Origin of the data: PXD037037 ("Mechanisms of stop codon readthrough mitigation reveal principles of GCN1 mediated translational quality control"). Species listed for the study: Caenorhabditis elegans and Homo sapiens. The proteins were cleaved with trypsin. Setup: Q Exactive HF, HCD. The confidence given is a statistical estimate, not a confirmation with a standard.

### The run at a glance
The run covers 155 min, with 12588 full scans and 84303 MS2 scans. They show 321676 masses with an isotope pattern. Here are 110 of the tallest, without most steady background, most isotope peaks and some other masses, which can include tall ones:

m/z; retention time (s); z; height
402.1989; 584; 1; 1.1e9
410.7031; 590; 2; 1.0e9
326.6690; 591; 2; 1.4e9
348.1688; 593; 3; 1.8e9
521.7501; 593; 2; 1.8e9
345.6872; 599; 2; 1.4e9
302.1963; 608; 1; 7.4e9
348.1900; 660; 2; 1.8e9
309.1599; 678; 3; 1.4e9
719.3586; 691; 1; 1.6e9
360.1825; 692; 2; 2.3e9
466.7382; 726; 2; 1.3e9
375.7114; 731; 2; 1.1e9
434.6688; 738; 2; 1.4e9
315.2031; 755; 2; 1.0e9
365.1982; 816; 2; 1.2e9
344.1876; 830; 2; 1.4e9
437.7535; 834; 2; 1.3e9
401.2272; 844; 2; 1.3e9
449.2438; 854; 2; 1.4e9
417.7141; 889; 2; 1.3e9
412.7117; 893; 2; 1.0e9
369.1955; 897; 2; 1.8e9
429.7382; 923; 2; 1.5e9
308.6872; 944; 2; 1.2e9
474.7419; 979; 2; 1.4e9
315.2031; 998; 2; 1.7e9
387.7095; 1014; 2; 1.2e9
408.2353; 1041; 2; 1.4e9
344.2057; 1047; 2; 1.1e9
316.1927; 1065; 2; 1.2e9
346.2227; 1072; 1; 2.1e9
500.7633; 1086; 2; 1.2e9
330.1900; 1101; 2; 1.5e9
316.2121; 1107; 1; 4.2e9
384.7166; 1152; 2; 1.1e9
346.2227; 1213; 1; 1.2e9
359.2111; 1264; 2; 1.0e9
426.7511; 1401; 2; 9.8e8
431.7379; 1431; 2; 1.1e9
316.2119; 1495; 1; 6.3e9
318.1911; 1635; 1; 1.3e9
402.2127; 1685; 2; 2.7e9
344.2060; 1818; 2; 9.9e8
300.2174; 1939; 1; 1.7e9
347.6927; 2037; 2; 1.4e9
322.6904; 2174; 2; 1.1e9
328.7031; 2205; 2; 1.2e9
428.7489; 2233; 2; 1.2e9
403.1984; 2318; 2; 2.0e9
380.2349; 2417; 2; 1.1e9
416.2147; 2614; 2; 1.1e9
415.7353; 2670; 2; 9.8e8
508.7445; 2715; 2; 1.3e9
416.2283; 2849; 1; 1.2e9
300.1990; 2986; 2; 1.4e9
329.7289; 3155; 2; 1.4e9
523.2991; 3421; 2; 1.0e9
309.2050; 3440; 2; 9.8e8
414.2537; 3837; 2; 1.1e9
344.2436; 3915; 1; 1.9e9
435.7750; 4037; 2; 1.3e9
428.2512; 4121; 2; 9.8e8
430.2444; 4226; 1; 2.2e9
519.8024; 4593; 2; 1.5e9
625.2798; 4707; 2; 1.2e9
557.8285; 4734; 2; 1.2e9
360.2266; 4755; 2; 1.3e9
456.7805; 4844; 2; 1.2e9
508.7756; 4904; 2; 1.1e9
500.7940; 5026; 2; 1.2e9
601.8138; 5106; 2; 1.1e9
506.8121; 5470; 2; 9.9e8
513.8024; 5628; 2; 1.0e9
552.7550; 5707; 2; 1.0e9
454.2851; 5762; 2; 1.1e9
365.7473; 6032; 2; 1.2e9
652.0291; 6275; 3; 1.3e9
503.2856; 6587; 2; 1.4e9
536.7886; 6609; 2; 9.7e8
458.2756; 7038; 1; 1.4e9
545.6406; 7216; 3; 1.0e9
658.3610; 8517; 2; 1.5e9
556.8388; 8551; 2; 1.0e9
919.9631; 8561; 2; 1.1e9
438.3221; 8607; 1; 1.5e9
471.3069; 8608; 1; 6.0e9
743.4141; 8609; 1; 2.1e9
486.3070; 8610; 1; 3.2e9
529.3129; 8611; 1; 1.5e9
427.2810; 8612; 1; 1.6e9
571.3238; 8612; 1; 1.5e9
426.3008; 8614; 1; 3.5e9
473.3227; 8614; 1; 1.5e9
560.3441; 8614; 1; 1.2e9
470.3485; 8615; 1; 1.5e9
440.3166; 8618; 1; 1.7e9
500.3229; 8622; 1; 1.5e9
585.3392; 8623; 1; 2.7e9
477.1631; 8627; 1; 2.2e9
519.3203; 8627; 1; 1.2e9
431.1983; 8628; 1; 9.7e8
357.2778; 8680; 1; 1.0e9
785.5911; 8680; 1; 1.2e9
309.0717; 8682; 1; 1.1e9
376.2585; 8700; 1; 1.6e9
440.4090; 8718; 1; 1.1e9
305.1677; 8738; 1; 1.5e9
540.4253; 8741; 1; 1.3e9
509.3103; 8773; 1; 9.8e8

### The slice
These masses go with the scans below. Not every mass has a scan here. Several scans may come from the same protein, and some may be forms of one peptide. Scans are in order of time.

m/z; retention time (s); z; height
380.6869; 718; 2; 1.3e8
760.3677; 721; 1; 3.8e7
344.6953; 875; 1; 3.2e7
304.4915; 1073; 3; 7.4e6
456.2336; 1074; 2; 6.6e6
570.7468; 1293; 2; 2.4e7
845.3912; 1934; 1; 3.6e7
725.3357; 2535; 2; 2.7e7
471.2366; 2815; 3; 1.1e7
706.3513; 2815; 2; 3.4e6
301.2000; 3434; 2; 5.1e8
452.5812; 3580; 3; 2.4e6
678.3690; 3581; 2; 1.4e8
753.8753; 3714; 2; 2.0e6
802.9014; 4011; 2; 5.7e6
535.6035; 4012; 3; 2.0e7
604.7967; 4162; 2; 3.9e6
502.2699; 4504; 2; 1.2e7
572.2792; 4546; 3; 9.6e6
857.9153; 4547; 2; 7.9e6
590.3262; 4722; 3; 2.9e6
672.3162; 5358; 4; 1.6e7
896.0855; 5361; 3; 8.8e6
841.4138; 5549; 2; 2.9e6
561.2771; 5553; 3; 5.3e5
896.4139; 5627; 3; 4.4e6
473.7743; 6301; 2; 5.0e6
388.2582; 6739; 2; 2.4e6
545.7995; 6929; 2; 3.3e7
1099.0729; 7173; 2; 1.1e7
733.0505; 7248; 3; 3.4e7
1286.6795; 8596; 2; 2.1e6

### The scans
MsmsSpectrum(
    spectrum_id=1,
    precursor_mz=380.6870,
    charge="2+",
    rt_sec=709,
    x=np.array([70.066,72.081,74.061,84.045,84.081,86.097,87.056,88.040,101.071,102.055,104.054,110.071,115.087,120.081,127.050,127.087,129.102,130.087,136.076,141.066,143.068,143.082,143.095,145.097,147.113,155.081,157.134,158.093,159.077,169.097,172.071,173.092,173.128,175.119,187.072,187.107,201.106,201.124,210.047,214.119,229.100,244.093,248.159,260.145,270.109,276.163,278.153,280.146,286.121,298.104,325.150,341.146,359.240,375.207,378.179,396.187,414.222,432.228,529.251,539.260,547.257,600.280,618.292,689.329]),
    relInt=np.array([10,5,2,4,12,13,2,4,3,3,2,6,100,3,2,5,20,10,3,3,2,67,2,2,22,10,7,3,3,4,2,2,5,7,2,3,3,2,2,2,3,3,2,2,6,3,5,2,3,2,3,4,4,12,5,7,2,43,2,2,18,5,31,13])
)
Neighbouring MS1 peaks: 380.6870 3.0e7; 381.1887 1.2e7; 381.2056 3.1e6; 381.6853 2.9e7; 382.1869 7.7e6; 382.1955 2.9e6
Fragment matches:
| m/z | ion |
|---|---|
| 147.113 | y1 +K |
| 278.153 | y2 +M |
| 375.207 | y3 +P |
| 432.228 | y4 +G |
| 547.257 | y5 +D |
| 618.292 | y6 +A |
| 689.329 | y7 +A |
| 143.082 | b2 +AA |
| 214.119 | b3 +A |
| 129.102 | y1-H2O |
| 130.087 | y1-NH3 |
| 260.145 | y2-H2O |
| 600.280 | y6-H2O |
| 115.087 | a2 |
| 127.087 | int GP-CO |
| 155.081 | int GP |
| 159.077 | int AD-CO |
| 187.072 | int AD |
| 201.106 | int PM-CO |
| 229.100 | int PM |
| 244.093 | int ADG |
| 270.109 | int DGP |
| 286.121 | int GPM |
| 341.146 | int ADGP |
| 70.066 | Imm-P |
| 84.081 | Imm-K-NH3 |
| 88.040 | Imm-D |
| 104.054 | Imm-M |
Likeliest peptide: AAADGPMK (near certain)

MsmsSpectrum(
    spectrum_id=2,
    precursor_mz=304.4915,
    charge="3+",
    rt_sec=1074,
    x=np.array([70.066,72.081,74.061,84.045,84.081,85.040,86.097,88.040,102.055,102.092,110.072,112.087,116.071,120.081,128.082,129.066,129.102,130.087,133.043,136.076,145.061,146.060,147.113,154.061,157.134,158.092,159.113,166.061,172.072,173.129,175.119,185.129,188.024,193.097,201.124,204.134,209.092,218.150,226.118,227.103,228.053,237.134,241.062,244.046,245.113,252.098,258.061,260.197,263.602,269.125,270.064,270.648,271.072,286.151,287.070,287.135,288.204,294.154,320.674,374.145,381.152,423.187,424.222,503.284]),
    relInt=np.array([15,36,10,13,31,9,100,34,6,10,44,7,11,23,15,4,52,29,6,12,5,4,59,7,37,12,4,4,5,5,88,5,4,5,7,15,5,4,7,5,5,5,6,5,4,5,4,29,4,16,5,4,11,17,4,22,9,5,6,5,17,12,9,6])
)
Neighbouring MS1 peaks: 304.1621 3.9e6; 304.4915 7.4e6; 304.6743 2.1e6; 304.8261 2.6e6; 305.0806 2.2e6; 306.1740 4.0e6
Fragment matches:
| m/z | ion |
|---|---|
| 147.113 | y1 +K |
| 74.061 | y1++ |
| 260.197 | y2 +I |
| 503.284 | y5 +AGD |
| 320.674 | y6++ +H |
| 269.125 | b6++ |
| 129.102 | y1-H2O |
| 130.087 | y1-NH3 |
| 88.040 | a1 |
| 145.061 | a2 |
| 294.154 | int GVH |
| 381.152 | int HAGD |
| 72.081 | Imm-V |
| 84.081 | Imm-K-NH3 |
| 86.097 | Imm-L/I |
| 110.072 | Imm-H |
Likeliest peptide: DGVHAGDIK (near certain)

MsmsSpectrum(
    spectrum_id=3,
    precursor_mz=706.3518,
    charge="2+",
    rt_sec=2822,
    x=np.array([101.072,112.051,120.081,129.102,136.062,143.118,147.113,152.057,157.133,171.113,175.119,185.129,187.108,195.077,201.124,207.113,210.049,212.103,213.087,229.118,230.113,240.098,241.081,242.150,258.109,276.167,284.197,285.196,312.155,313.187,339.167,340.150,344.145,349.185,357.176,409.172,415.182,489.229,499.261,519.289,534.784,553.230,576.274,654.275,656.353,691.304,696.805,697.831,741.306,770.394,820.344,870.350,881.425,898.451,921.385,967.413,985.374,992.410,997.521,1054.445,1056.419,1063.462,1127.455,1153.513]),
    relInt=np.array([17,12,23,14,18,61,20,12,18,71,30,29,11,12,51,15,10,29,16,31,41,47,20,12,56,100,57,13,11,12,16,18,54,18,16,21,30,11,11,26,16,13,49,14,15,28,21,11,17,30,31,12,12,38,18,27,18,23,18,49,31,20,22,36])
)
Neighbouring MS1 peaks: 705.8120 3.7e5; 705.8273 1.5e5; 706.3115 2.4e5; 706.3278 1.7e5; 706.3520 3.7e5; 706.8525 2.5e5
Fragment matches:
| m/z | ion |
|---|---|
| 175.119 | y1 +R |
| 349.185 | y3 +SS |
| 519.289 | y5 +GI |
| 656.353 | y6 +H |
| 770.394 | y7 +N |
| 898.451 | y8 +Q |
| 997.521 | y9 +V |
| 499.261 | y9++ |
| 534.784 | y10++ +A |
| 229.118 | b2 +DL |
| 344.145 | b3 +D |
| 415.182 | b4 +A |
| 881.425 | y8-NH3 |
| 201.124 | a2 |
| 697.831 | parent-NH3++ |
| 101.072 | Imm-Q |
Likeliest peptide: DLDAVQNHGISSR (near certain)
Likely interfering peptide: GILAADESTGSM(+15.99)DK [z=2] - y1 147.113, b2 171.113, b3 284.197, y5 553.230, y6 654.275, y7 741.306, y8 870.350, y9 985.374, y10 1056.419, y11 1127.455

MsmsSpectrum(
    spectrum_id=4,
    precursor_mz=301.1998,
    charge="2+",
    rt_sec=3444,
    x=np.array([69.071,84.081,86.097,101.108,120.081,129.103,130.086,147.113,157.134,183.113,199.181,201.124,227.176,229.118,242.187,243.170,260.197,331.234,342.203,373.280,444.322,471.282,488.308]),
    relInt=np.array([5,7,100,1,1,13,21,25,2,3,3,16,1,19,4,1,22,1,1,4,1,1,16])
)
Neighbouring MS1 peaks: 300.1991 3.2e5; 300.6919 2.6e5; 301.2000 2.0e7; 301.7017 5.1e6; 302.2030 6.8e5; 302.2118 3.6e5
Fragment matches: none made
Likeliest peptide: unidentified

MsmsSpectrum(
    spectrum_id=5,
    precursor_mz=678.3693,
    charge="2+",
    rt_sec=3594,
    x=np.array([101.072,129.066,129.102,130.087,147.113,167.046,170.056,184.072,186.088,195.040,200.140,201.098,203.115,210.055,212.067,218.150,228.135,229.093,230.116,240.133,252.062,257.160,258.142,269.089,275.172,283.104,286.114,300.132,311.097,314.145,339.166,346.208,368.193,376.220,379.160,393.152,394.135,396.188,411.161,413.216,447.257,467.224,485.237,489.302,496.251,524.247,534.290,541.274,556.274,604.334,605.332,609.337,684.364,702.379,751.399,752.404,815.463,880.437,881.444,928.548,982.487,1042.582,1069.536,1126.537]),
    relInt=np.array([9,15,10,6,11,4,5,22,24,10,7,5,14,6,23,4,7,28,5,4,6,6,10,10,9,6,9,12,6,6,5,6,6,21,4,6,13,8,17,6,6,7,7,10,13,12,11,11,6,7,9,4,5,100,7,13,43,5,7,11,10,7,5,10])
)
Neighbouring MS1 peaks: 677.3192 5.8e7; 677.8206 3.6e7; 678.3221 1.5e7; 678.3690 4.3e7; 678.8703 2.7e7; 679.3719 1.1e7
Fragment matches:
| m/z | ion |
|---|---|
| 147.113 | y1 +K |
| 218.150 | y2 +A |
| 346.208 | y4 +GA |
| 447.257 | y5 +T |
| 534.290 | y6 +S |
| 605.332 | y7 +A |
| 702.379 | y8 +P |
| 815.463 | y9 +I |
| 928.548 | y10 +I |
| 1042.582 | y11 +N |
| 129.066 | b2 +GA |
| 186.088 | b3 +G |
| 314.145 | b4 +Q |
| 541.274 | b6 +NI |
| 129.102 | y1-H2O |
| 130.087 | y1-NH3 |
| 200.140 | y2-H2O |
| 684.364 | y8-H2O |
| 411.161 | b5-NH3 |
| 524.247 | b6-NH3 |
| 101.072 | a2 |
| 228.135 | int NI |
| 230.116 | int TGA |
| 300.132 | int GQN |
| 413.216 | int GQNI |
| 485.237 | int PASTGA |
Likeliest peptide: GAGQNIIPASTGAAK (near certain)
Likely interfering peptide: NNGSTEFDLTQK [z=2] - b2 229.093, y2 275.172, b3 286.114, y3 376.220, y4 489.302, y5 604.334, y6 751.399, y7 880.437

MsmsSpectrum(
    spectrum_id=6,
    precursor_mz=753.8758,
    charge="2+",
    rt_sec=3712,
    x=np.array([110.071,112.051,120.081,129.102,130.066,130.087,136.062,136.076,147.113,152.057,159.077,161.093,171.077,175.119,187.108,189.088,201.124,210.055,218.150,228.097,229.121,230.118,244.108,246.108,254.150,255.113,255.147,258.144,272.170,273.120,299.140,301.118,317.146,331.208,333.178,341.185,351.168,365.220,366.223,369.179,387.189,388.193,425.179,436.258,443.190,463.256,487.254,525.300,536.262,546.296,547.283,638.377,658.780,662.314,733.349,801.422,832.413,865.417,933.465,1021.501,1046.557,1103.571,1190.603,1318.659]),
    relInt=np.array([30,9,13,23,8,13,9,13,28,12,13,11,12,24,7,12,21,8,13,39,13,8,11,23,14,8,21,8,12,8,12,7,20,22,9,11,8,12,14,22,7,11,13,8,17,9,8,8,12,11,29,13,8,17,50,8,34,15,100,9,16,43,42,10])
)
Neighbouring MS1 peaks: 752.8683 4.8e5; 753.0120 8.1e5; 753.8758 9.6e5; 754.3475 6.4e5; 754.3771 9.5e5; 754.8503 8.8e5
Fragment matches:
| m/z | ion |
|---|---|
| 175.119 | y1 +R |
| 331.208 | y3 +GV |
| 547.283 | y5 +SE |
| 662.314 | y6 +D |
| 733.349 | y7 +A |
| 832.413 | y8 +V |
| 933.465 | y9 +T |
| 1046.557 | y10 +I |
| 1103.571 | y11 +G |
| 1190.603 | y12 +S |
| 1318.659 | y14 +GA |
| 189.088 | b2 +ST |
| 246.108 | b3 +G |
| 317.146 | b4 +A |
| 171.077 | b2-H2O |
| 228.097 | b3-H2O |
| 443.190 | b6-H2O |
| 161.093 | a2 |
| 159.077 | int TG |
| 201.124 | int TV |
| 258.144 | int SGI |
| 273.120 | int GASG |
| 387.189 | int TVAD |
Likeliest peptide: STGASGITVADSEGVR (near certain)

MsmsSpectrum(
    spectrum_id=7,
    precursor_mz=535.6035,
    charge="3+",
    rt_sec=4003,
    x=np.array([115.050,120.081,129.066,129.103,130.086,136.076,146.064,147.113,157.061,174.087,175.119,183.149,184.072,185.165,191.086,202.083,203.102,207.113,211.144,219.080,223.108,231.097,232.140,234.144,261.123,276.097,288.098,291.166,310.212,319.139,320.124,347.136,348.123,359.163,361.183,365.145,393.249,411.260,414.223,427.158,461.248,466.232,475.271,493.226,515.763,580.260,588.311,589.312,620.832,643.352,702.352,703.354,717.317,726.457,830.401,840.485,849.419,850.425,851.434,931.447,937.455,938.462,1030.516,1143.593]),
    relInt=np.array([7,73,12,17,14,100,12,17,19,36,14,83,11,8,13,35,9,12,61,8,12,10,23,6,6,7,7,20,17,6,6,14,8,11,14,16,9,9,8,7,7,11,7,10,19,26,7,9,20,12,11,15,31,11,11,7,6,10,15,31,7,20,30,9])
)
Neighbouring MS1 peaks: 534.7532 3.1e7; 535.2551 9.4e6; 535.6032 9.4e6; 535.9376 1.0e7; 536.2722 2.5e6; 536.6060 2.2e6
Fragment matches:
| m/z | ion |
|---|---|
| 147.113 | y1 +K |
| 234.144 | y2 +S |
| 291.166 | y3 +G |
| 493.226 | y5 +SD |
| 580.260 | y6 +S |
| 717.317 | y7 +H |
| 359.163 | y7++ |
| 830.401 | y8 +L |
| 931.447 | y9 +T |
| 466.232 | y9++ |
| 1030.516 | y10 +V |
| 515.763 | y10++ |
| 1143.593 | y11 +I |
| 620.832 | y12++ +P |
| 414.223 | y12+++ |
| 202.083 | b2 +NS |
| 365.145 | b3 +Y |
| 129.103 | y1-H2O |
| 130.086 | y1-NH3 |
| 184.072 | b2-H2O |
| 347.136 | b3-H2O |
| 348.123 | b3-NH3 |
| 174.087 | a2 |
| 183.149 | int PI-CO |
| 211.144 | int PI |
| 261.123 | int YP |
| 310.212 | int PIV |
| 411.260 | int PIVT |
| 427.158 | int HSSD |
| 136.076 | Imm-Y |
Likeliest peptide: NSYPIVTLHSSDGSK (near certain)

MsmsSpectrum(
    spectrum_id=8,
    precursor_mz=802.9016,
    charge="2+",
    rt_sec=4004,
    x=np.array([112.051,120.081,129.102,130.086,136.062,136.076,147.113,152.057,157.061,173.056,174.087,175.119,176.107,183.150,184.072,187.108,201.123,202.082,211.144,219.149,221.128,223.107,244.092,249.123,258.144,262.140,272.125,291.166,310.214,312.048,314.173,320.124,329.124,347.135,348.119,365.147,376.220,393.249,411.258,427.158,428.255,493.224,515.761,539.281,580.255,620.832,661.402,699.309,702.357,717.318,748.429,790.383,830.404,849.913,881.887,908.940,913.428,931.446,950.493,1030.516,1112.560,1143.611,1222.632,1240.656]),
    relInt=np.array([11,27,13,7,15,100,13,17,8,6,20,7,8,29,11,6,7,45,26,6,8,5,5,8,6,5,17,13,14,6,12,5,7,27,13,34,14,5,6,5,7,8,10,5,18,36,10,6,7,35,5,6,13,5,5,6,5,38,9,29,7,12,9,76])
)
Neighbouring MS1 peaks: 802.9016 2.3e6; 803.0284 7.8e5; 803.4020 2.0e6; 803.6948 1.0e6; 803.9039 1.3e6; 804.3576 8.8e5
Same neutral mass as scan 7, in a different charge state and at about the same time. Recurring here: scan 7's y6, y7, y8, y9, y10, y10++, y11 and y12++.
Fragment matches:
| m/z | ion |
|---|---|
| 147.113 | y1 +K |
| 291.166 | y3 +GS |
| 493.224 | y5 +SD |
| 580.255 | y6 +S |
| 717.318 | y7 +H |
| 830.404 | y8 +L |
| 931.446 | y9 +T |
| 1030.516 | y10 +V |
| 515.761 | y10++ |
| 1143.611 | y11 +I |
| 1240.656 | y12 +P |
| 620.832 | y12++ |
| 702.357 | y13++ +Y |
| 202.082 | b2 +NS |
| 365.147 | b3 +Y |
| 1112.560 | b10 |
| 129.102 | y1-H2O |
| 130.086 | y1-NH3 |
| 699.309 | y7-H2O |
| 913.428 | y9-H2O |
| 1222.632 | y12-H2O |
| 184.072 | b2-H2O |
| 347.135 | b3-H2O |
| 348.119 | b3-NH3 |
| 174.087 | a2 |
| 173.056 | int DG |
| 183.150 | int PI-CO |
| 201.123 | int VT |
| 211.144 | int PI |
| 310.214 | int PIV |
| 411.258 | int PIVT |
| 427.158 | int HSSD |
| 661.402 | int PIVTLH |
| 136.076 | Imm-Y |
Likeliest peptide: NSYPIVTLHSSDGSK (near certain)

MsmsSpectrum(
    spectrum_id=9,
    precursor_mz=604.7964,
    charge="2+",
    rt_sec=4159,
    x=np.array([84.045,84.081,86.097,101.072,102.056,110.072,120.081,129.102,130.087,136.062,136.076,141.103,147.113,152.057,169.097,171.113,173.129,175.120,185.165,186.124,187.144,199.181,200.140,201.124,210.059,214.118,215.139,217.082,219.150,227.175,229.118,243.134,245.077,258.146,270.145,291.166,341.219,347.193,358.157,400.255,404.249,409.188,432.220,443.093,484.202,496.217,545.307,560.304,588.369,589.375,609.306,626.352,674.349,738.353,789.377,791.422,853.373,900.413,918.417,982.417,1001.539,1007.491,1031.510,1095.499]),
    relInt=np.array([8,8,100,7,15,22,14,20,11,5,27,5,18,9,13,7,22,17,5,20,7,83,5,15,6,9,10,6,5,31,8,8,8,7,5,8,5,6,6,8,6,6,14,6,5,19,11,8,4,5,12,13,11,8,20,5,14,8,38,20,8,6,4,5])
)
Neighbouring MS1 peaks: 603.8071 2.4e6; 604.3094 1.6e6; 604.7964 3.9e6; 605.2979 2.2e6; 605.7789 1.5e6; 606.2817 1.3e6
Fragment matches:
| m/z | ion |
|---|---|
| 175.120 | y1 +R |
| 409.188 | y3 +SM(+15.99) |
| 496.217 | y4 +S |
| 609.306 | y5 +L |
| 738.353 | y6 +E |
| 853.373 | y7 +D |
| 982.417 | y8 +E |
| 1095.499 | y9 +L |
| 227.175 | b2 +LL |
| 432.220 | y4-CH4SO |
| 545.307 | y5-CH4SO |
| 674.349 | y6-CH4SO |
| 789.377 | y7-CH4SO |
| 918.417 | y8-CH4SO |
| 199.181 | a2 |
| 84.045 | Imm-E-H2O |
| 86.097 | Imm-L/I |
| 102.056 | Imm-E |
Likeliest peptide: LLEDELSSM(+15.99)R (near certain)

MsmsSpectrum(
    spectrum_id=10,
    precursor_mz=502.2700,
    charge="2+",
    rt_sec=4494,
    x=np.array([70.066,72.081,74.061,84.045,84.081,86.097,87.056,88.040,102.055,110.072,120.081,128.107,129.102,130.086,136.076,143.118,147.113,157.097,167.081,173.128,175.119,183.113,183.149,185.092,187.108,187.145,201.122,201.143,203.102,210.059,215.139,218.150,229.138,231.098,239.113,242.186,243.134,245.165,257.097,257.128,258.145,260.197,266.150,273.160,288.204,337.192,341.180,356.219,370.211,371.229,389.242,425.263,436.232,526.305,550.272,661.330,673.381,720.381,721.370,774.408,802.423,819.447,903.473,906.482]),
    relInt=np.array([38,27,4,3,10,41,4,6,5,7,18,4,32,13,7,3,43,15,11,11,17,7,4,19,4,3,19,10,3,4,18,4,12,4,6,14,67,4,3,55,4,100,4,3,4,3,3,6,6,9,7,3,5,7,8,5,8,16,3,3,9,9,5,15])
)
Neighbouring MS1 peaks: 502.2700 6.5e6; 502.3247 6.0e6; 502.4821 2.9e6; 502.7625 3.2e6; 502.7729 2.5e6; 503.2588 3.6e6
Fragment matches:
| m/z | ion |
|---|---|
| 175.119 | y1 +R |
| 436.232 | y4 +GFG |
| 550.272 | y5 +N |
| 720.381 | y7 +GI |
| 819.447 | y8 +V |
| 906.482 | y9 +S |
| 185.092 | b2 +PS |
| 341.180 | b4 +VG |
| 802.423 | y8-NH3 |
| 167.081 | b2-H2O |
| 266.150 | b3-H2O |
| 157.097 | a2 |
| 70.066 | Imm-P |
| 72.081 | Imm-V |
| 86.097 | Imm-L/I |
| 87.056 | Imm-N |
| 120.081 | Imm-F |
Likeliest peptide: PSVGINGFGR (near certain)

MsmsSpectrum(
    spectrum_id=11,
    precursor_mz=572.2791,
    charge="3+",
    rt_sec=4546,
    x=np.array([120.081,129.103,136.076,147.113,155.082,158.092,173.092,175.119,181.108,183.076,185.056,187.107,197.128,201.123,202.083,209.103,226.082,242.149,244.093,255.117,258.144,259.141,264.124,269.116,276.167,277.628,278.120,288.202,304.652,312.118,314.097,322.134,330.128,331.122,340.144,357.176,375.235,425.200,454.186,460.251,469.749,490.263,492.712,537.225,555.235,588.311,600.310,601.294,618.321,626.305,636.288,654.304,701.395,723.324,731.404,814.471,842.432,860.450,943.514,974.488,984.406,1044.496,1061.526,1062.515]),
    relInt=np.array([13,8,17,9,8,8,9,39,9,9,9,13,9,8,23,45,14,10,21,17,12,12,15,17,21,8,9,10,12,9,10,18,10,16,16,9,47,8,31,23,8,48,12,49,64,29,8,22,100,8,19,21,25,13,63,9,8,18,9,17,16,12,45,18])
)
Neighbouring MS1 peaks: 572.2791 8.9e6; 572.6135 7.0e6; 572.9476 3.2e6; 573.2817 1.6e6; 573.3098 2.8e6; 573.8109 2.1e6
Fragment matches:
| m/z | ion |
|---|---|
| 175.119 | y1 +R |
| 276.167 | y2 +T |
| 375.235 | y3 +V |
| 490.263 | y4 +D |
| 618.321 | y5 +Q |
| 731.404 | y6 +L |
| 860.450 | y7 +E |
| 974.488 | y8 +N |
| 1061.526 | y9 +S |
| 209.103 | b2 +HA |
| 340.144 | b3 +M |
| 454.186 | b4 +N |
| 555.235 | b5 +T |
| 278.120 | b5++ |
| 654.304 | b6 +V |
| 492.712 | b9++ +SNE |
| 158.092 | y1-NH3 |
| 259.141 | y2-NH3 |
| 600.310 | y5-H2O |
| 601.294 | y5-NH3 |
| 842.432 | y7-H2O |
| 1044.496 | y9-NH3 |
| 322.134 | b3-H2O |
| 537.225 | b5-H2O |
| 269.116 | b5-H2O++ |
| 636.288 | b6-H2O |
| 723.324 | b7-H2O |
| 181.108 | a2 |
| 626.305 | a6 |
| 187.107 | int VS |
| 201.123 | int TV |
| 202.083 | int SN |
| 226.082 | int NE-H2O |
| 242.149 | int LQ |
| 244.093 | int NE |
| 357.176 | int NEL |
Likeliest peptide: HAMNTVSNELQDVTR (near certain)

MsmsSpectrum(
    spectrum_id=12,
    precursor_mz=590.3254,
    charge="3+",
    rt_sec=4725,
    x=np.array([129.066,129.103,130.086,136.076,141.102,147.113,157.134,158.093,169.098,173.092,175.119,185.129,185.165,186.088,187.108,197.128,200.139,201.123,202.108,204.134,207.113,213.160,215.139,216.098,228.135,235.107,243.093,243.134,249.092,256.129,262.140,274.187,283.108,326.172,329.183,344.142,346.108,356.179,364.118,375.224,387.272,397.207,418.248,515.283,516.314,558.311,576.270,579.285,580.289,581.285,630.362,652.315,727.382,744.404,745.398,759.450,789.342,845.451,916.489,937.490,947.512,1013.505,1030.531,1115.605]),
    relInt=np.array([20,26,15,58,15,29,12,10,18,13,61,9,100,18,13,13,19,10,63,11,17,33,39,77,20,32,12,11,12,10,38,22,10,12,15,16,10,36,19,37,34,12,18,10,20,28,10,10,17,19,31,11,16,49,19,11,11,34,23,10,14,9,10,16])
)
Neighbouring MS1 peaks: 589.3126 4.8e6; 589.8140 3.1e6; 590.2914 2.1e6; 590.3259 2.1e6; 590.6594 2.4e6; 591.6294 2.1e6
Fragment matches:
| m/z | ion |
|---|---|
| 147.113 | y1 +K |
| 204.134 | y2 +G |
| 759.450 | y8 |
| 947.512 | y10 +ST |
| 1115.605 | y12 +PA |
| 558.311 | y12++ |
| 129.066 | b2 +GA |
| 186.088 | b3 +G |
| 129.103 | y1-H2O |
| 130.086 | y1-NH3 |
| 187.108 | y2-NH3 |
| 158.093 | a3 |
Likeliest peptide: GAGQNIIPASTGAAK(+58.01)AVGK (long shot)

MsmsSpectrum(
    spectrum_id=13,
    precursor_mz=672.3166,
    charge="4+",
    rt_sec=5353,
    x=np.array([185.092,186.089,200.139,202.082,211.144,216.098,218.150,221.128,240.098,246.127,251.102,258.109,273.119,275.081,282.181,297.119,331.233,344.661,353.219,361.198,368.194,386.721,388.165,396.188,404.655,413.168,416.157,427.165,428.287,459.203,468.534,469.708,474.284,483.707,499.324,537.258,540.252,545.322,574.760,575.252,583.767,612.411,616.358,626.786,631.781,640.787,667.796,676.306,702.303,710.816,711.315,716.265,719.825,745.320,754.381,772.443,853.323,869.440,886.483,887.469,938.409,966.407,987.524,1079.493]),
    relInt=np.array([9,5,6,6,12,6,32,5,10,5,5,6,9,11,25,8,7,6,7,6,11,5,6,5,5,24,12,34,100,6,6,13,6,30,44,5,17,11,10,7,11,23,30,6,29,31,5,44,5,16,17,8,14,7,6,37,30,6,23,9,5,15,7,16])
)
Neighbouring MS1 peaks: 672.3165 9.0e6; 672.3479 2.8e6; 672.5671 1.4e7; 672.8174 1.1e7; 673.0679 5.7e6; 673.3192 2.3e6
Fragment matches:
| m/z | ion |
|---|---|
| 218.150 | y2 +AK |
| 331.233 | y3 +L |
| 428.287 | y4 +P |
| 499.324 | y5 +A |
| 612.411 | y6 +L |
| 772.443 | y7 +C(+57.02) |
| 386.721 | y7++ |
| 886.483 | y8 +N |
| 987.524 | y9 +T |
| 416.157 | b3 +YDH |
| 716.265 | b6 +AND |
| 853.323 | b7 +H |
| 427.165 | b7++ |
| 966.407 | b8 +I |
| 483.707 | b8++ |
| 1079.493 | b9 +I |
| 540.252 | b9++ |
| 583.767 | b10++ +S |
| 640.787 | b11++ +N |
| 676.306 | b12++ +A |
| 719.825 | b13++ +S |
| 200.139 | y2-H2O |
| 574.760 | b10-H2O++ |
| 575.252 | b10-NH3++ |
| 631.781 | b11-H2O++ |
| 667.796 | b12-NH3++ |
| 710.816 | b13-H2O++ |
| 711.315 | b13-NH3++ |
| 251.102 | a2 |
| 388.165 | a3 |
| 938.409 | a8 |
| 186.089 | int AN |
| 202.082 | int SN |
| 211.144 | int PL |
| 216.098 | int TN |
| 273.119 | int SNA |
| 275.081 | int NC(+57.02) |
| 282.181 | int LAP |
| 353.219 | int APLA |
| 459.203 | int NC(+57.02)LA |
Likeliest peptide: YDHANDHIISNASC(+57.02)TTNC(+57.02)LAPLAK (near certain)

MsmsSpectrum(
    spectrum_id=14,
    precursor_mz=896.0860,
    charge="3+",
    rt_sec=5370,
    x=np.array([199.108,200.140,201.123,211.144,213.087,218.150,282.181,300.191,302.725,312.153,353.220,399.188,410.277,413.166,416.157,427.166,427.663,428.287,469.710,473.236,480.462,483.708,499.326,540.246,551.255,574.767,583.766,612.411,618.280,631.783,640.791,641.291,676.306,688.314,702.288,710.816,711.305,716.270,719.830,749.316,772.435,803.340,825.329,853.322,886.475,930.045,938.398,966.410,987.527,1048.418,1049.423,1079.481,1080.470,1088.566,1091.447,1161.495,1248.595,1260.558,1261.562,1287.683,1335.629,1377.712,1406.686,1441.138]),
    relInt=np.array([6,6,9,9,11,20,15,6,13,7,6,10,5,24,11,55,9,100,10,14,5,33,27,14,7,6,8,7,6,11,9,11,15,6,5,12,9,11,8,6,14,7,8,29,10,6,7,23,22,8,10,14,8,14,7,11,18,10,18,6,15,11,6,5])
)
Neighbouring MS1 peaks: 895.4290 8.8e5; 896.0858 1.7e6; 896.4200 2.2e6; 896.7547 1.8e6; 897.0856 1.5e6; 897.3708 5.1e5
The same neutral mass as scan 13, at another charge and at about the same time. Recurring here: scan 13's b13++, y2, y4, y5, y6, y7, y8 and y9.
Fragment matches:
| m/z | ion |
|---|---|
| 218.150 | y2 +AK |
| 428.287 | y4 +PL |
| 499.326 | y5 +A |
| 612.411 | y6 +L |
| 772.435 | y7 +C(+57.02) |
| 886.475 | y8 +N |
| 987.527 | y9 +T |
| 1088.566 | y10 +T |
| 1248.595 | y11 +C(+57.02) |
| 1335.629 | y12 +S |
| 1406.686 | y13 +A |
| 416.157 | b3 +YDH |
| 716.270 | b6 +AND |
| 853.322 | b7 +H |
| 427.166 | b7++ |
| 966.410 | b8 +I |
| 483.708 | b8++ |
| 1079.481 | b9 +I |
| 540.246 | b9++ |
| 583.766 | b10++ +S |
| 640.791 | b11++ +N |
| 676.306 | b12++ +A |
| 719.830 | b13++ +S |
| 200.140 | y2-H2O |
| 201.123 | y2-NH3 |
| 410.277 | y4-H2O |
| 574.767 | b10-H2O++ |
| 631.783 | b11-H2O++ |
| 710.816 | b13-H2O++ |
| 711.305 | b13-NH3++ |
| 1261.562 | b23-H2O++ |
| 825.329 | a7 |
| 211.144 | int PL |
| 282.181 | int LAP |
| 353.220 | int APLA |
| 641.291 | b11++ isotope |
Likeliest peptide: YDHANDHIISNASC(+57.02)TTNC(+57.02)LAPLAK (near certain)

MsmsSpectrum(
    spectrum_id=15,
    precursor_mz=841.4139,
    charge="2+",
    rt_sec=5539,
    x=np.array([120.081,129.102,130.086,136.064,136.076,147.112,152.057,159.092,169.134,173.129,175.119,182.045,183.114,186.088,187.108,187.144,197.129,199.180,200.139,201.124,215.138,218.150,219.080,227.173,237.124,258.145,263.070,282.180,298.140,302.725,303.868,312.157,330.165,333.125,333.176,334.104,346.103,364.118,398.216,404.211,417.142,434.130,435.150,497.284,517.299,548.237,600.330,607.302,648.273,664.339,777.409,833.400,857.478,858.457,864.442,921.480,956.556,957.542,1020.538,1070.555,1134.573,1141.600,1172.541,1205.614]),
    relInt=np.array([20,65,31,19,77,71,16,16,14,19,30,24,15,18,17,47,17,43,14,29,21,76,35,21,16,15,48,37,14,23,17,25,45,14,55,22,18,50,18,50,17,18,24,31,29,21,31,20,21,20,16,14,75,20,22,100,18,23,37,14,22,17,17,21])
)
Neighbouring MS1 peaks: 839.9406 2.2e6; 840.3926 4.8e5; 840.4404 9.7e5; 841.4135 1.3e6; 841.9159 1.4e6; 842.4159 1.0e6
Fragment matches:
| m/z | ion |
|---|---|
| 147.112 | y1 +K |
| 218.150 | y2 +A |
| 333.176 | y3 +D |
| 404.211 | y4 +A |
| 517.299 | y5 +I |
| 664.339 | y6 +M(+15.99) |
| 777.409 | y7 +L |
| 864.442 | y8 +S |
| 921.480 | y9 +G |
| 1020.538 | y10 +V |
| 1134.573 | y11 +N |
| 1205.614 | y12 +A |
| 215.138 | b2 +IT |
| 330.165 | b3 +D |
| 548.237 | b5 +M(+15.99)A |
| 129.102 | y1-H2O |
| 130.086 | y1-NH3 |
| 200.139 | y2-H2O |
| 201.124 | y2-NH3 |
| 600.330 | y6-CH4SO |
| 197.129 | b2-H2O |
| 312.157 | b3-H2O |
| 187.144 | a2 |
| 186.088 | int AN |
| 219.080 | int M(+15.99)A |
| 258.145 | int GSL |
| 263.070 | int DM(+15.99) |
| 334.104 | int DM(+15.99)A |
| 346.103 | int TDM(+15.99)-H2O |
| 364.118 | int TDM(+15.99) |
| 435.150 | int TDM(+15.99)A |
Likeliest peptide: ITDM(+15.99)ANVGSLM(+15.99)IADAK (near certain)

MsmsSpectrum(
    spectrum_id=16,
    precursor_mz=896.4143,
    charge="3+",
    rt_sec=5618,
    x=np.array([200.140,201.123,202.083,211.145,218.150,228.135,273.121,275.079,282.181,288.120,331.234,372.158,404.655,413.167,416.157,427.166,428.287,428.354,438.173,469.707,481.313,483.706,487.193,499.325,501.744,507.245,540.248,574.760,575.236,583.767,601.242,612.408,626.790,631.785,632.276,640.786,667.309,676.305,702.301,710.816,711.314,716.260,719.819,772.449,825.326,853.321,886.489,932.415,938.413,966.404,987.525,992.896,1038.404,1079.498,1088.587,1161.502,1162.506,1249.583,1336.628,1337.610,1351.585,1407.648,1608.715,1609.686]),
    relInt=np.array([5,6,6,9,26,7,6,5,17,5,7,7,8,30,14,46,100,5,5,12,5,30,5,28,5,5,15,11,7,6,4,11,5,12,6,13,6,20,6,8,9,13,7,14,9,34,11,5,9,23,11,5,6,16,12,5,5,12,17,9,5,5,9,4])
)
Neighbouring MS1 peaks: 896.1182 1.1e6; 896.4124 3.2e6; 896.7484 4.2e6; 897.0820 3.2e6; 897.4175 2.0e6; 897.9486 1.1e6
Fragment matches:
| m/z | ion |
|---|---|
| 218.150 | y2 +AK |
| 331.234 | y3 +L |
| 428.287 | y4 +P |
| 499.325 | y5 +A |
| 612.408 | y6 +L |
| 772.449 | y7 +C(+57.02) |
| 1249.583 | y11 |
| 1336.628 | y12 +S |
| 1407.648 | y13 +A |
| 1608.715 | y15 +SN |
| 416.157 | b3 +YDH |
| 487.193 | b4 +A |
| 601.242 | b5 +N |
| 716.260 | b6 +D |
| 853.321 | b7 +H |
| 427.166 | b7++ |
| 966.404 | b8 +I |
| 483.706 | b8++ |
| 1079.498 | b9 +I |
| 540.248 | b9++ |
| 583.767 | b10++ +S |
| 640.786 | b11++ +N |
| 1351.585 | b12 +A |
| 676.305 | b12++ |
| 719.819 | b13++ +S |
| 1038.404 | b18++ |
| 200.140 | y2-H2O |
| 201.123 | y2-NH3 |
| 574.760 | b10-H2O++ |
| 631.785 | b11-H2O++ |
| 632.276 | b11-NH3++ |
| 667.309 | b12-H2O++ |
| 710.816 | b13-H2O++ |
| 711.314 | b13-NH3++ |
| 825.326 | a7 |
| 938.413 | a8 |
| 202.083 | int SN |
| 211.145 | int PL |
| 273.121 | int SNA |
| 282.181 | int LAP |
| 438.173 | int DHAN |
Likeliest peptide: YDHANDHIISNASC(+57.02)TTN(+0.98)C(+57.02)LAPLAK (long shot)

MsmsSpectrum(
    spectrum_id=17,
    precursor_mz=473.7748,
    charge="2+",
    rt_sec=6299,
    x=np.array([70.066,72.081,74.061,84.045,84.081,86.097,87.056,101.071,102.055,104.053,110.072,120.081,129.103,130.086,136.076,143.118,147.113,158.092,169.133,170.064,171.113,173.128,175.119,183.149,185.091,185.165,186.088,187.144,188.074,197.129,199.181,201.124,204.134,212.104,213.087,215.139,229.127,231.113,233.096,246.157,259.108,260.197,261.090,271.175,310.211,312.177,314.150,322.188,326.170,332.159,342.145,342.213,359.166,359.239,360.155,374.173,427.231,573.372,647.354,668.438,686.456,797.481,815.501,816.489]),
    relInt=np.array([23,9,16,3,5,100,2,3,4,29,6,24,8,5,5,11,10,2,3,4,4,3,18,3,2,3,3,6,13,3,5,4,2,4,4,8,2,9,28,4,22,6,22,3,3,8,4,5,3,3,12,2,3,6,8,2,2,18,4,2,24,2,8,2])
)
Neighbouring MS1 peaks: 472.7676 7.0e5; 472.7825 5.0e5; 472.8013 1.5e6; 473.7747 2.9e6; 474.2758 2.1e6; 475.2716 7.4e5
Fragment matches:
| m/z | ion |
|---|---|
| 175.119 | y1 +R |
| 246.157 | y2 +A |
| 359.239 | y3 +I |
| 573.372 | y5 +TL |
| 686.456 | y6 +L |
| 815.501 | y7 +E |
| 261.090 | b2 +ME |
| 374.173 | b3 +L |
| 158.092 | y1-NH3 |
| 229.127 | y2-NH3 |
| 342.213 | y3-NH3 |
| 797.481 | y7-H2O |
| 233.096 | a2 |
| 187.144 | int LT-CO |
| 197.129 | int LT-H2O |
| 215.139 | int LT |
| 74.061 | Imm-T |
| 84.045 | Imm-E-H2O |
| 86.097 | Imm-L/I |
| 102.055 | Imm-E |
| 104.053 | Imm-M |
Likeliest peptide: MELTLIAR (near certain)

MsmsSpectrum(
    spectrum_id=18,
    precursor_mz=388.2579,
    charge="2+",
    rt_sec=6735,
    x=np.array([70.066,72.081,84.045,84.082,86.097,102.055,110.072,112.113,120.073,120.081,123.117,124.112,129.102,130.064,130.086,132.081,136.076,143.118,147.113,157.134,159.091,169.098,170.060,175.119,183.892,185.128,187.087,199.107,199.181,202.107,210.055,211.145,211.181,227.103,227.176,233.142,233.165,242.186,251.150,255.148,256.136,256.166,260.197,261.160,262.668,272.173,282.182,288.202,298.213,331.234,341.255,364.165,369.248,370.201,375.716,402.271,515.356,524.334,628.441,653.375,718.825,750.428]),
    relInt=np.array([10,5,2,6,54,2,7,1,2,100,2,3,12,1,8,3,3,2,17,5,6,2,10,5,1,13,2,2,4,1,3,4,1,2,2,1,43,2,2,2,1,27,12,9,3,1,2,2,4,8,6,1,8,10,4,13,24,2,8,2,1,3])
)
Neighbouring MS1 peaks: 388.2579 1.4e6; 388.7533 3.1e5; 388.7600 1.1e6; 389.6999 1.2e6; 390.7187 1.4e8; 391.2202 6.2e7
Fragment matches:
| m/z | ion |
|---|---|
| 147.113 | y1 +K |
| 260.197 | y2 +L |
| 331.234 | y3 +A |
| 402.271 | y4 +A |
| 515.356 | y5 +L |
| 628.441 | y6 +L |
| 261.160 | b2 +FL |
| 129.102 | y1-H2O |
| 130.086 | y1-NH3 |
| 242.186 | y2-H2O |
| 233.165 | a2 |
| 157.134 | int LA-CO |
| 185.128 | int LA |
| 199.181 | int LL-CO |
| 227.176 | int LL |
| 256.166 | int LAA |
| 298.213 | int LLA |
| 369.248 | int LLAA |
| 84.082 | Imm-K-NH3 |
| 86.097 | Imm-L/I |
| 120.081 | Imm-F |
Likeliest peptide: FLLAALK (near certain)

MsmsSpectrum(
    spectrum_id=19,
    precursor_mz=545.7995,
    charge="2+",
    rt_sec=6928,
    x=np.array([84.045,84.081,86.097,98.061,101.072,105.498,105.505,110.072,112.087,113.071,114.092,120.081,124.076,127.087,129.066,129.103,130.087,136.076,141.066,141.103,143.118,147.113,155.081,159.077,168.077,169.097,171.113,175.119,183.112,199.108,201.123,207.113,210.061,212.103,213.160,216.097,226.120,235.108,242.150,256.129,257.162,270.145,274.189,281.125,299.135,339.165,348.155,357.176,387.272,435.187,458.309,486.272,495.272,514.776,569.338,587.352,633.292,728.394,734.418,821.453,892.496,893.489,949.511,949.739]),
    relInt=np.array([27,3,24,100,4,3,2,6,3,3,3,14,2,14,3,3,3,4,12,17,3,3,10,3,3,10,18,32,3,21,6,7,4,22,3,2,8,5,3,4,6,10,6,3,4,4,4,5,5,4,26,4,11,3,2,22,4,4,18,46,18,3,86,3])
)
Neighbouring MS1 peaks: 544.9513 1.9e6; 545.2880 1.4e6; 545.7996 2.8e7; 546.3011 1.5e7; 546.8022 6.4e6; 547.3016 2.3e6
Fragment matches: none made
Likeliest peptide: not identified

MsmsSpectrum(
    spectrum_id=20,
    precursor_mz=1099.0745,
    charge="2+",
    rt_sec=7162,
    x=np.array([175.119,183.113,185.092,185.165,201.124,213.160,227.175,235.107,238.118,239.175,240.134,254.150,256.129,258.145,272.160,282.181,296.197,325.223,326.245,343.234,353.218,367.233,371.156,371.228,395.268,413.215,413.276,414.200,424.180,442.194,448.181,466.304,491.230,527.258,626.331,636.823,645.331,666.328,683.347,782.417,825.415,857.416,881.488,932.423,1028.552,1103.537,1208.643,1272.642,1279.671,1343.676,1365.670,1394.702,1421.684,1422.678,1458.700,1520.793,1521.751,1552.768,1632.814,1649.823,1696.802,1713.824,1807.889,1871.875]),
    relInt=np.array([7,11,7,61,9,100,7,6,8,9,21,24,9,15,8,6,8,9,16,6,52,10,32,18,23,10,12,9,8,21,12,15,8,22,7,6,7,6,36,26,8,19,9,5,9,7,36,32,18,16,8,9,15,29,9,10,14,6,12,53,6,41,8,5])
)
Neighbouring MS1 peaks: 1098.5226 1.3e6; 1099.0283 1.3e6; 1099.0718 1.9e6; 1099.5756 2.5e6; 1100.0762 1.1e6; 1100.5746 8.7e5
Fragment matches:
| m/z | ion |
|---|---|
| 413.215 | y3 +HEK |
| 527.258 | y4 +N |
| 626.331 | y5 +V |
| 683.347 | y6 +G |
| 782.417 | y7 +V |
| 881.488 | y8 +V |
| 1028.552 | y9 +F |
| 1272.642 | y11 +PM(+15.99) |
| 636.823 | y11++ |
| 1343.676 | y12 +A |
| 1458.700 | y13 +D |
| 1713.824 | y16 +PSA |
| 857.416 | y16++ |
| 213.160 | b2 +VI |
| 326.245 | b3 +I |
| 413.276 | b4 +S |
| 258.145 | y2-H2O |
| 666.328 | y6-NH3 |
| 1208.643 | y11-CH4SO |
| 1394.702 | y13-CH4SO |
| 1552.768 | y15-CH4SO |
| 1649.823 | y16-CH4SO |
| 1696.802 | y16-NH3 |
| 825.415 | y16-CH4SO++ |
| 1807.889 | y18-CH4SO |
| 395.268 | b4-H2O |
| 466.304 | b5-H2O |
| 185.165 | a2 |
| 183.113 | int IS-H2O |
| 185.092 | int PS |
| 201.124 | int IS |
| 227.175 | int II |
| 238.118 | int SAP-H2O |
| 254.150 | int ISA-H2O |
| 256.129 | int SAP |
| 272.160 | int ISA |
| 371.156 | int PSAD |
| 442.194 | int PSADA |
| 491.230 | int PM(+15.99)FV |
Likeliest peptide: VIISAPSADAPM(+15.99)FVVGVNHEK (toss-up); alternatively VIISAPSADAPMYVVGVNHEK (long shot); alternatively VIISAPSADAP(+15.99)MFVVGVNHEK (long shot)

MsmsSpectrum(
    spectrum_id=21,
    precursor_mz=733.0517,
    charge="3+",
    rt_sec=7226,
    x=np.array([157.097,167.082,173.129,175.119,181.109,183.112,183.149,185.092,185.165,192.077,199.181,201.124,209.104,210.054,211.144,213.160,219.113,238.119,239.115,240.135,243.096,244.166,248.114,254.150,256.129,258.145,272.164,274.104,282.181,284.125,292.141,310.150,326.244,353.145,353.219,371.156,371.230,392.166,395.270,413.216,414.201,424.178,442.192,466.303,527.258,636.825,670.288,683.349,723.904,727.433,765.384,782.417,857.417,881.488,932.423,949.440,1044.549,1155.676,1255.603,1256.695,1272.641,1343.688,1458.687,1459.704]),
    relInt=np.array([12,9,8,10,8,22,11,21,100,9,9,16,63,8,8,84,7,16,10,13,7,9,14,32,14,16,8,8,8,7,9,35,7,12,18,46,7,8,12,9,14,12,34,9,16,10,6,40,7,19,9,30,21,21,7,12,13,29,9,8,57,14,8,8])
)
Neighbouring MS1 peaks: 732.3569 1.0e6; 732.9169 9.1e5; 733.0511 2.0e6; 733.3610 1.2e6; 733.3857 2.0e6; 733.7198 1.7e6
Fragment matches:
| m/z | ion |
|---|---|
| 413.216 | y3 +HEK |
| 527.258 | y4 +N |
| 683.349 | y6 +GV |
| 782.417 | y7 +V |
| 881.488 | y8 +V |
| 1044.549 | y9 +Y |
| 1272.641 | y11 +PM |
| 636.825 | y11++ |
| 1343.688 | y12 +A |
| 857.417 | y16++ |
| 213.160 | b2 +VI |
| 326.244 | b3 +I |
| 258.145 | y2-H2O |
| 395.270 | b4-H2O |
| 466.303 | b5-H2O |
| 185.165 | a2 |
| 157.097 | int VG |
| 167.082 | int PS-H2O |
| 173.129 | int IS-CO |
| 183.112 | int IS-H2O |
| 185.092 | int PS |
| 201.124 | int IS |
| 238.119 | int SAP-H2O |
| 256.129 | int SAP |
| 274.104 | int SAD |
| 284.125 | int DAP |
| 371.156 | int PSAD |
| 392.166 | int PMY |
| 442.192 | int PSADA |
Likeliest peptide: VIISAPSADAPMYVVGVNHEK (very likely)

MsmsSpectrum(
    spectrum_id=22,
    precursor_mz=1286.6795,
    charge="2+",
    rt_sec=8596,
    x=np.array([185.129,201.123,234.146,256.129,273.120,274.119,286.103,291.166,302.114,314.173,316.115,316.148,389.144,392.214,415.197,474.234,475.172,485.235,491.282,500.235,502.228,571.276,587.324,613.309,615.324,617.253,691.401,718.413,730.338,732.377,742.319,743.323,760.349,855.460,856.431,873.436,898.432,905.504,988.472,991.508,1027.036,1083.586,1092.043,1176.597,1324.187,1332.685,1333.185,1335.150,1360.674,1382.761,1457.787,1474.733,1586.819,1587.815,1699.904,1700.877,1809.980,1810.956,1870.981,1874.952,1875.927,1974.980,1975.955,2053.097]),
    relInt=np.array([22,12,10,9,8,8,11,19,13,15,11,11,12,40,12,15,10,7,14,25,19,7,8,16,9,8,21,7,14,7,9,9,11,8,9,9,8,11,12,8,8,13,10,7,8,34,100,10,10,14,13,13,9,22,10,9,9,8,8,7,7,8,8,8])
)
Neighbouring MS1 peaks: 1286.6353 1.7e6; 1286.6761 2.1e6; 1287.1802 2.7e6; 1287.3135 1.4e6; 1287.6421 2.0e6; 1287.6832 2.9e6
Fragment matches:
| m/z | ion |
|---|---|
| 718.413 | y7 |
| 855.460 | y8 +H |
| 1457.787 | y14 |
| 1586.819 | y15 +E |
| 1699.904 | y16 +I |
| 760.349 | b7 |
| 873.436 | b8 +I |
| 1382.761 | y13-H2O |
| 743.323 | b7-NH3 |
| 856.431 | b8-NH3 |
| 1700.877 | b16-NH3 |
Likeliest peptide: VINDNFGIIEGLMTTVHAVTATQK (very likely)

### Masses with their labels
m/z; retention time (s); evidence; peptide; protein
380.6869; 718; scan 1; AAADGPMK; gpd-2 (or a close relative)
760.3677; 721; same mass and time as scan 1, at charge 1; AAADGPMK; gpd-2 (or a close relative)
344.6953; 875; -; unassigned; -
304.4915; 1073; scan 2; DGVHAGDIK; aly-3
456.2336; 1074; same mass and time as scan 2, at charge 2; DGVHAGDIK; aly-3
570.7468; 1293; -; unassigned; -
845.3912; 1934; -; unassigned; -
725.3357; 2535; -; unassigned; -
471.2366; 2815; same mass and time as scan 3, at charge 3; DLDAVQNHGISSR; aly-3
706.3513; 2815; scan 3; DLDAVQNHGISSR; aly-3
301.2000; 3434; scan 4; unassigned; -
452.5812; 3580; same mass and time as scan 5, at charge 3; GAGQNIIPASTGAAK; gpd-2 (or a close relative)
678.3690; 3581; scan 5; GAGQNIIPASTGAAK; gpd-2 (or a close relative)
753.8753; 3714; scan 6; STGASGITVADSEGVR; lmtr-5
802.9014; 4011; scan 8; NSYPIVTLHSSDGSK; lmtr-5
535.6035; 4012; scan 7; NSYPIVTLHSSDGSK; lmtr-5
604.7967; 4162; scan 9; LLEDELSSM(+15.99)R; sqv-1
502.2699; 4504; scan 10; PSVGINGFGR; gpd-2 (or a close relative)
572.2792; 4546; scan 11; HAMNTVSNELQDVTR; sec-22
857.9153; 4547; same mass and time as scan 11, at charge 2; HAMNTVSNELQDVTR; sec-22
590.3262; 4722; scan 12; GAGQNIIPASTGAAK(+58.01)AVGK (only a guess); gpd-2 (or a close relative), if the peptide is right
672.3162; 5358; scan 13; YDHANDHIISNASC(+57.02)TTNC(+57.02)LAPLAK; gpd-2 (or a close relative)
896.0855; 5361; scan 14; YDHANDHIISNASC(+57.02)TTNC(+57.02)LAPLAK; gpd-2 (or a close relative)
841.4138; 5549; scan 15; ITDM(+15.99)ANVGSLM(+15.99)IADAK; lmtr-5
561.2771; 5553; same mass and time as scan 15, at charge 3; ITDM(+15.99)ANVGSLM(+15.99)IADAK; lmtr-5
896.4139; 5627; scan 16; YDHANDHIISNASC(+57.02)TTN(+0.98)C(+57.02)LAPLAK (only a guess); gpd-2 (or a close relative), if the peptide is right
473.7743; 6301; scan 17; MELTLIAR; sec-22
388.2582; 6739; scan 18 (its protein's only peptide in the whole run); FLLAALK; pxmp-4 (rests on one peptide)
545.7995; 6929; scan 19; unassigned; -
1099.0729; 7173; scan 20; VIISAPSADAPM(+15.99)FVVGVNHEK (uncertain); gpd-2 (or a close relative), if the peptide is right
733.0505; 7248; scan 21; VIISAPSADAPMYVVGVNHEK; gpd-1 (or a close relative)
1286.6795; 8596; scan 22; VINDNFGIIEGLMTTVHAVTATQK; gpd-2 (or a close relative)

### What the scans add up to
- Scans 1, 5, 10, 13, 14 and 22: 5 peptides of Glyceraldehyde-3-phosphate dehydrogenase 2 (gpd-2, P17329). These scans cover residues 4-13, 145-192, 207-221 and 270-277 of its 341 residues. Each could also come from a close relative. Scans 12, 16 and 20 may belong here too.
- Scans 2 and 3: 2 peptides of Chromatin target of PRMT1 protein C-terminal domain-containing protein (aly-3, Q21559). These scans cover residues 55-67 and 190-198 of its 240 residues.
- Scans 6, 7, 8 and 15: 3 peptides of Late endosomal/lysosomal adaptor and MAPK and MTOR activator 5 (lmtr-5, O17268). These scans cover residues 15-30, 37-52 and 64-78 of its 95 residues.
- Scans 11 and 17: 2 peptides of Vesicle-trafficking protein SEC22b (sec-22, Q94241). These scans cover residues 1-8 and 132-146 of its 214 residues.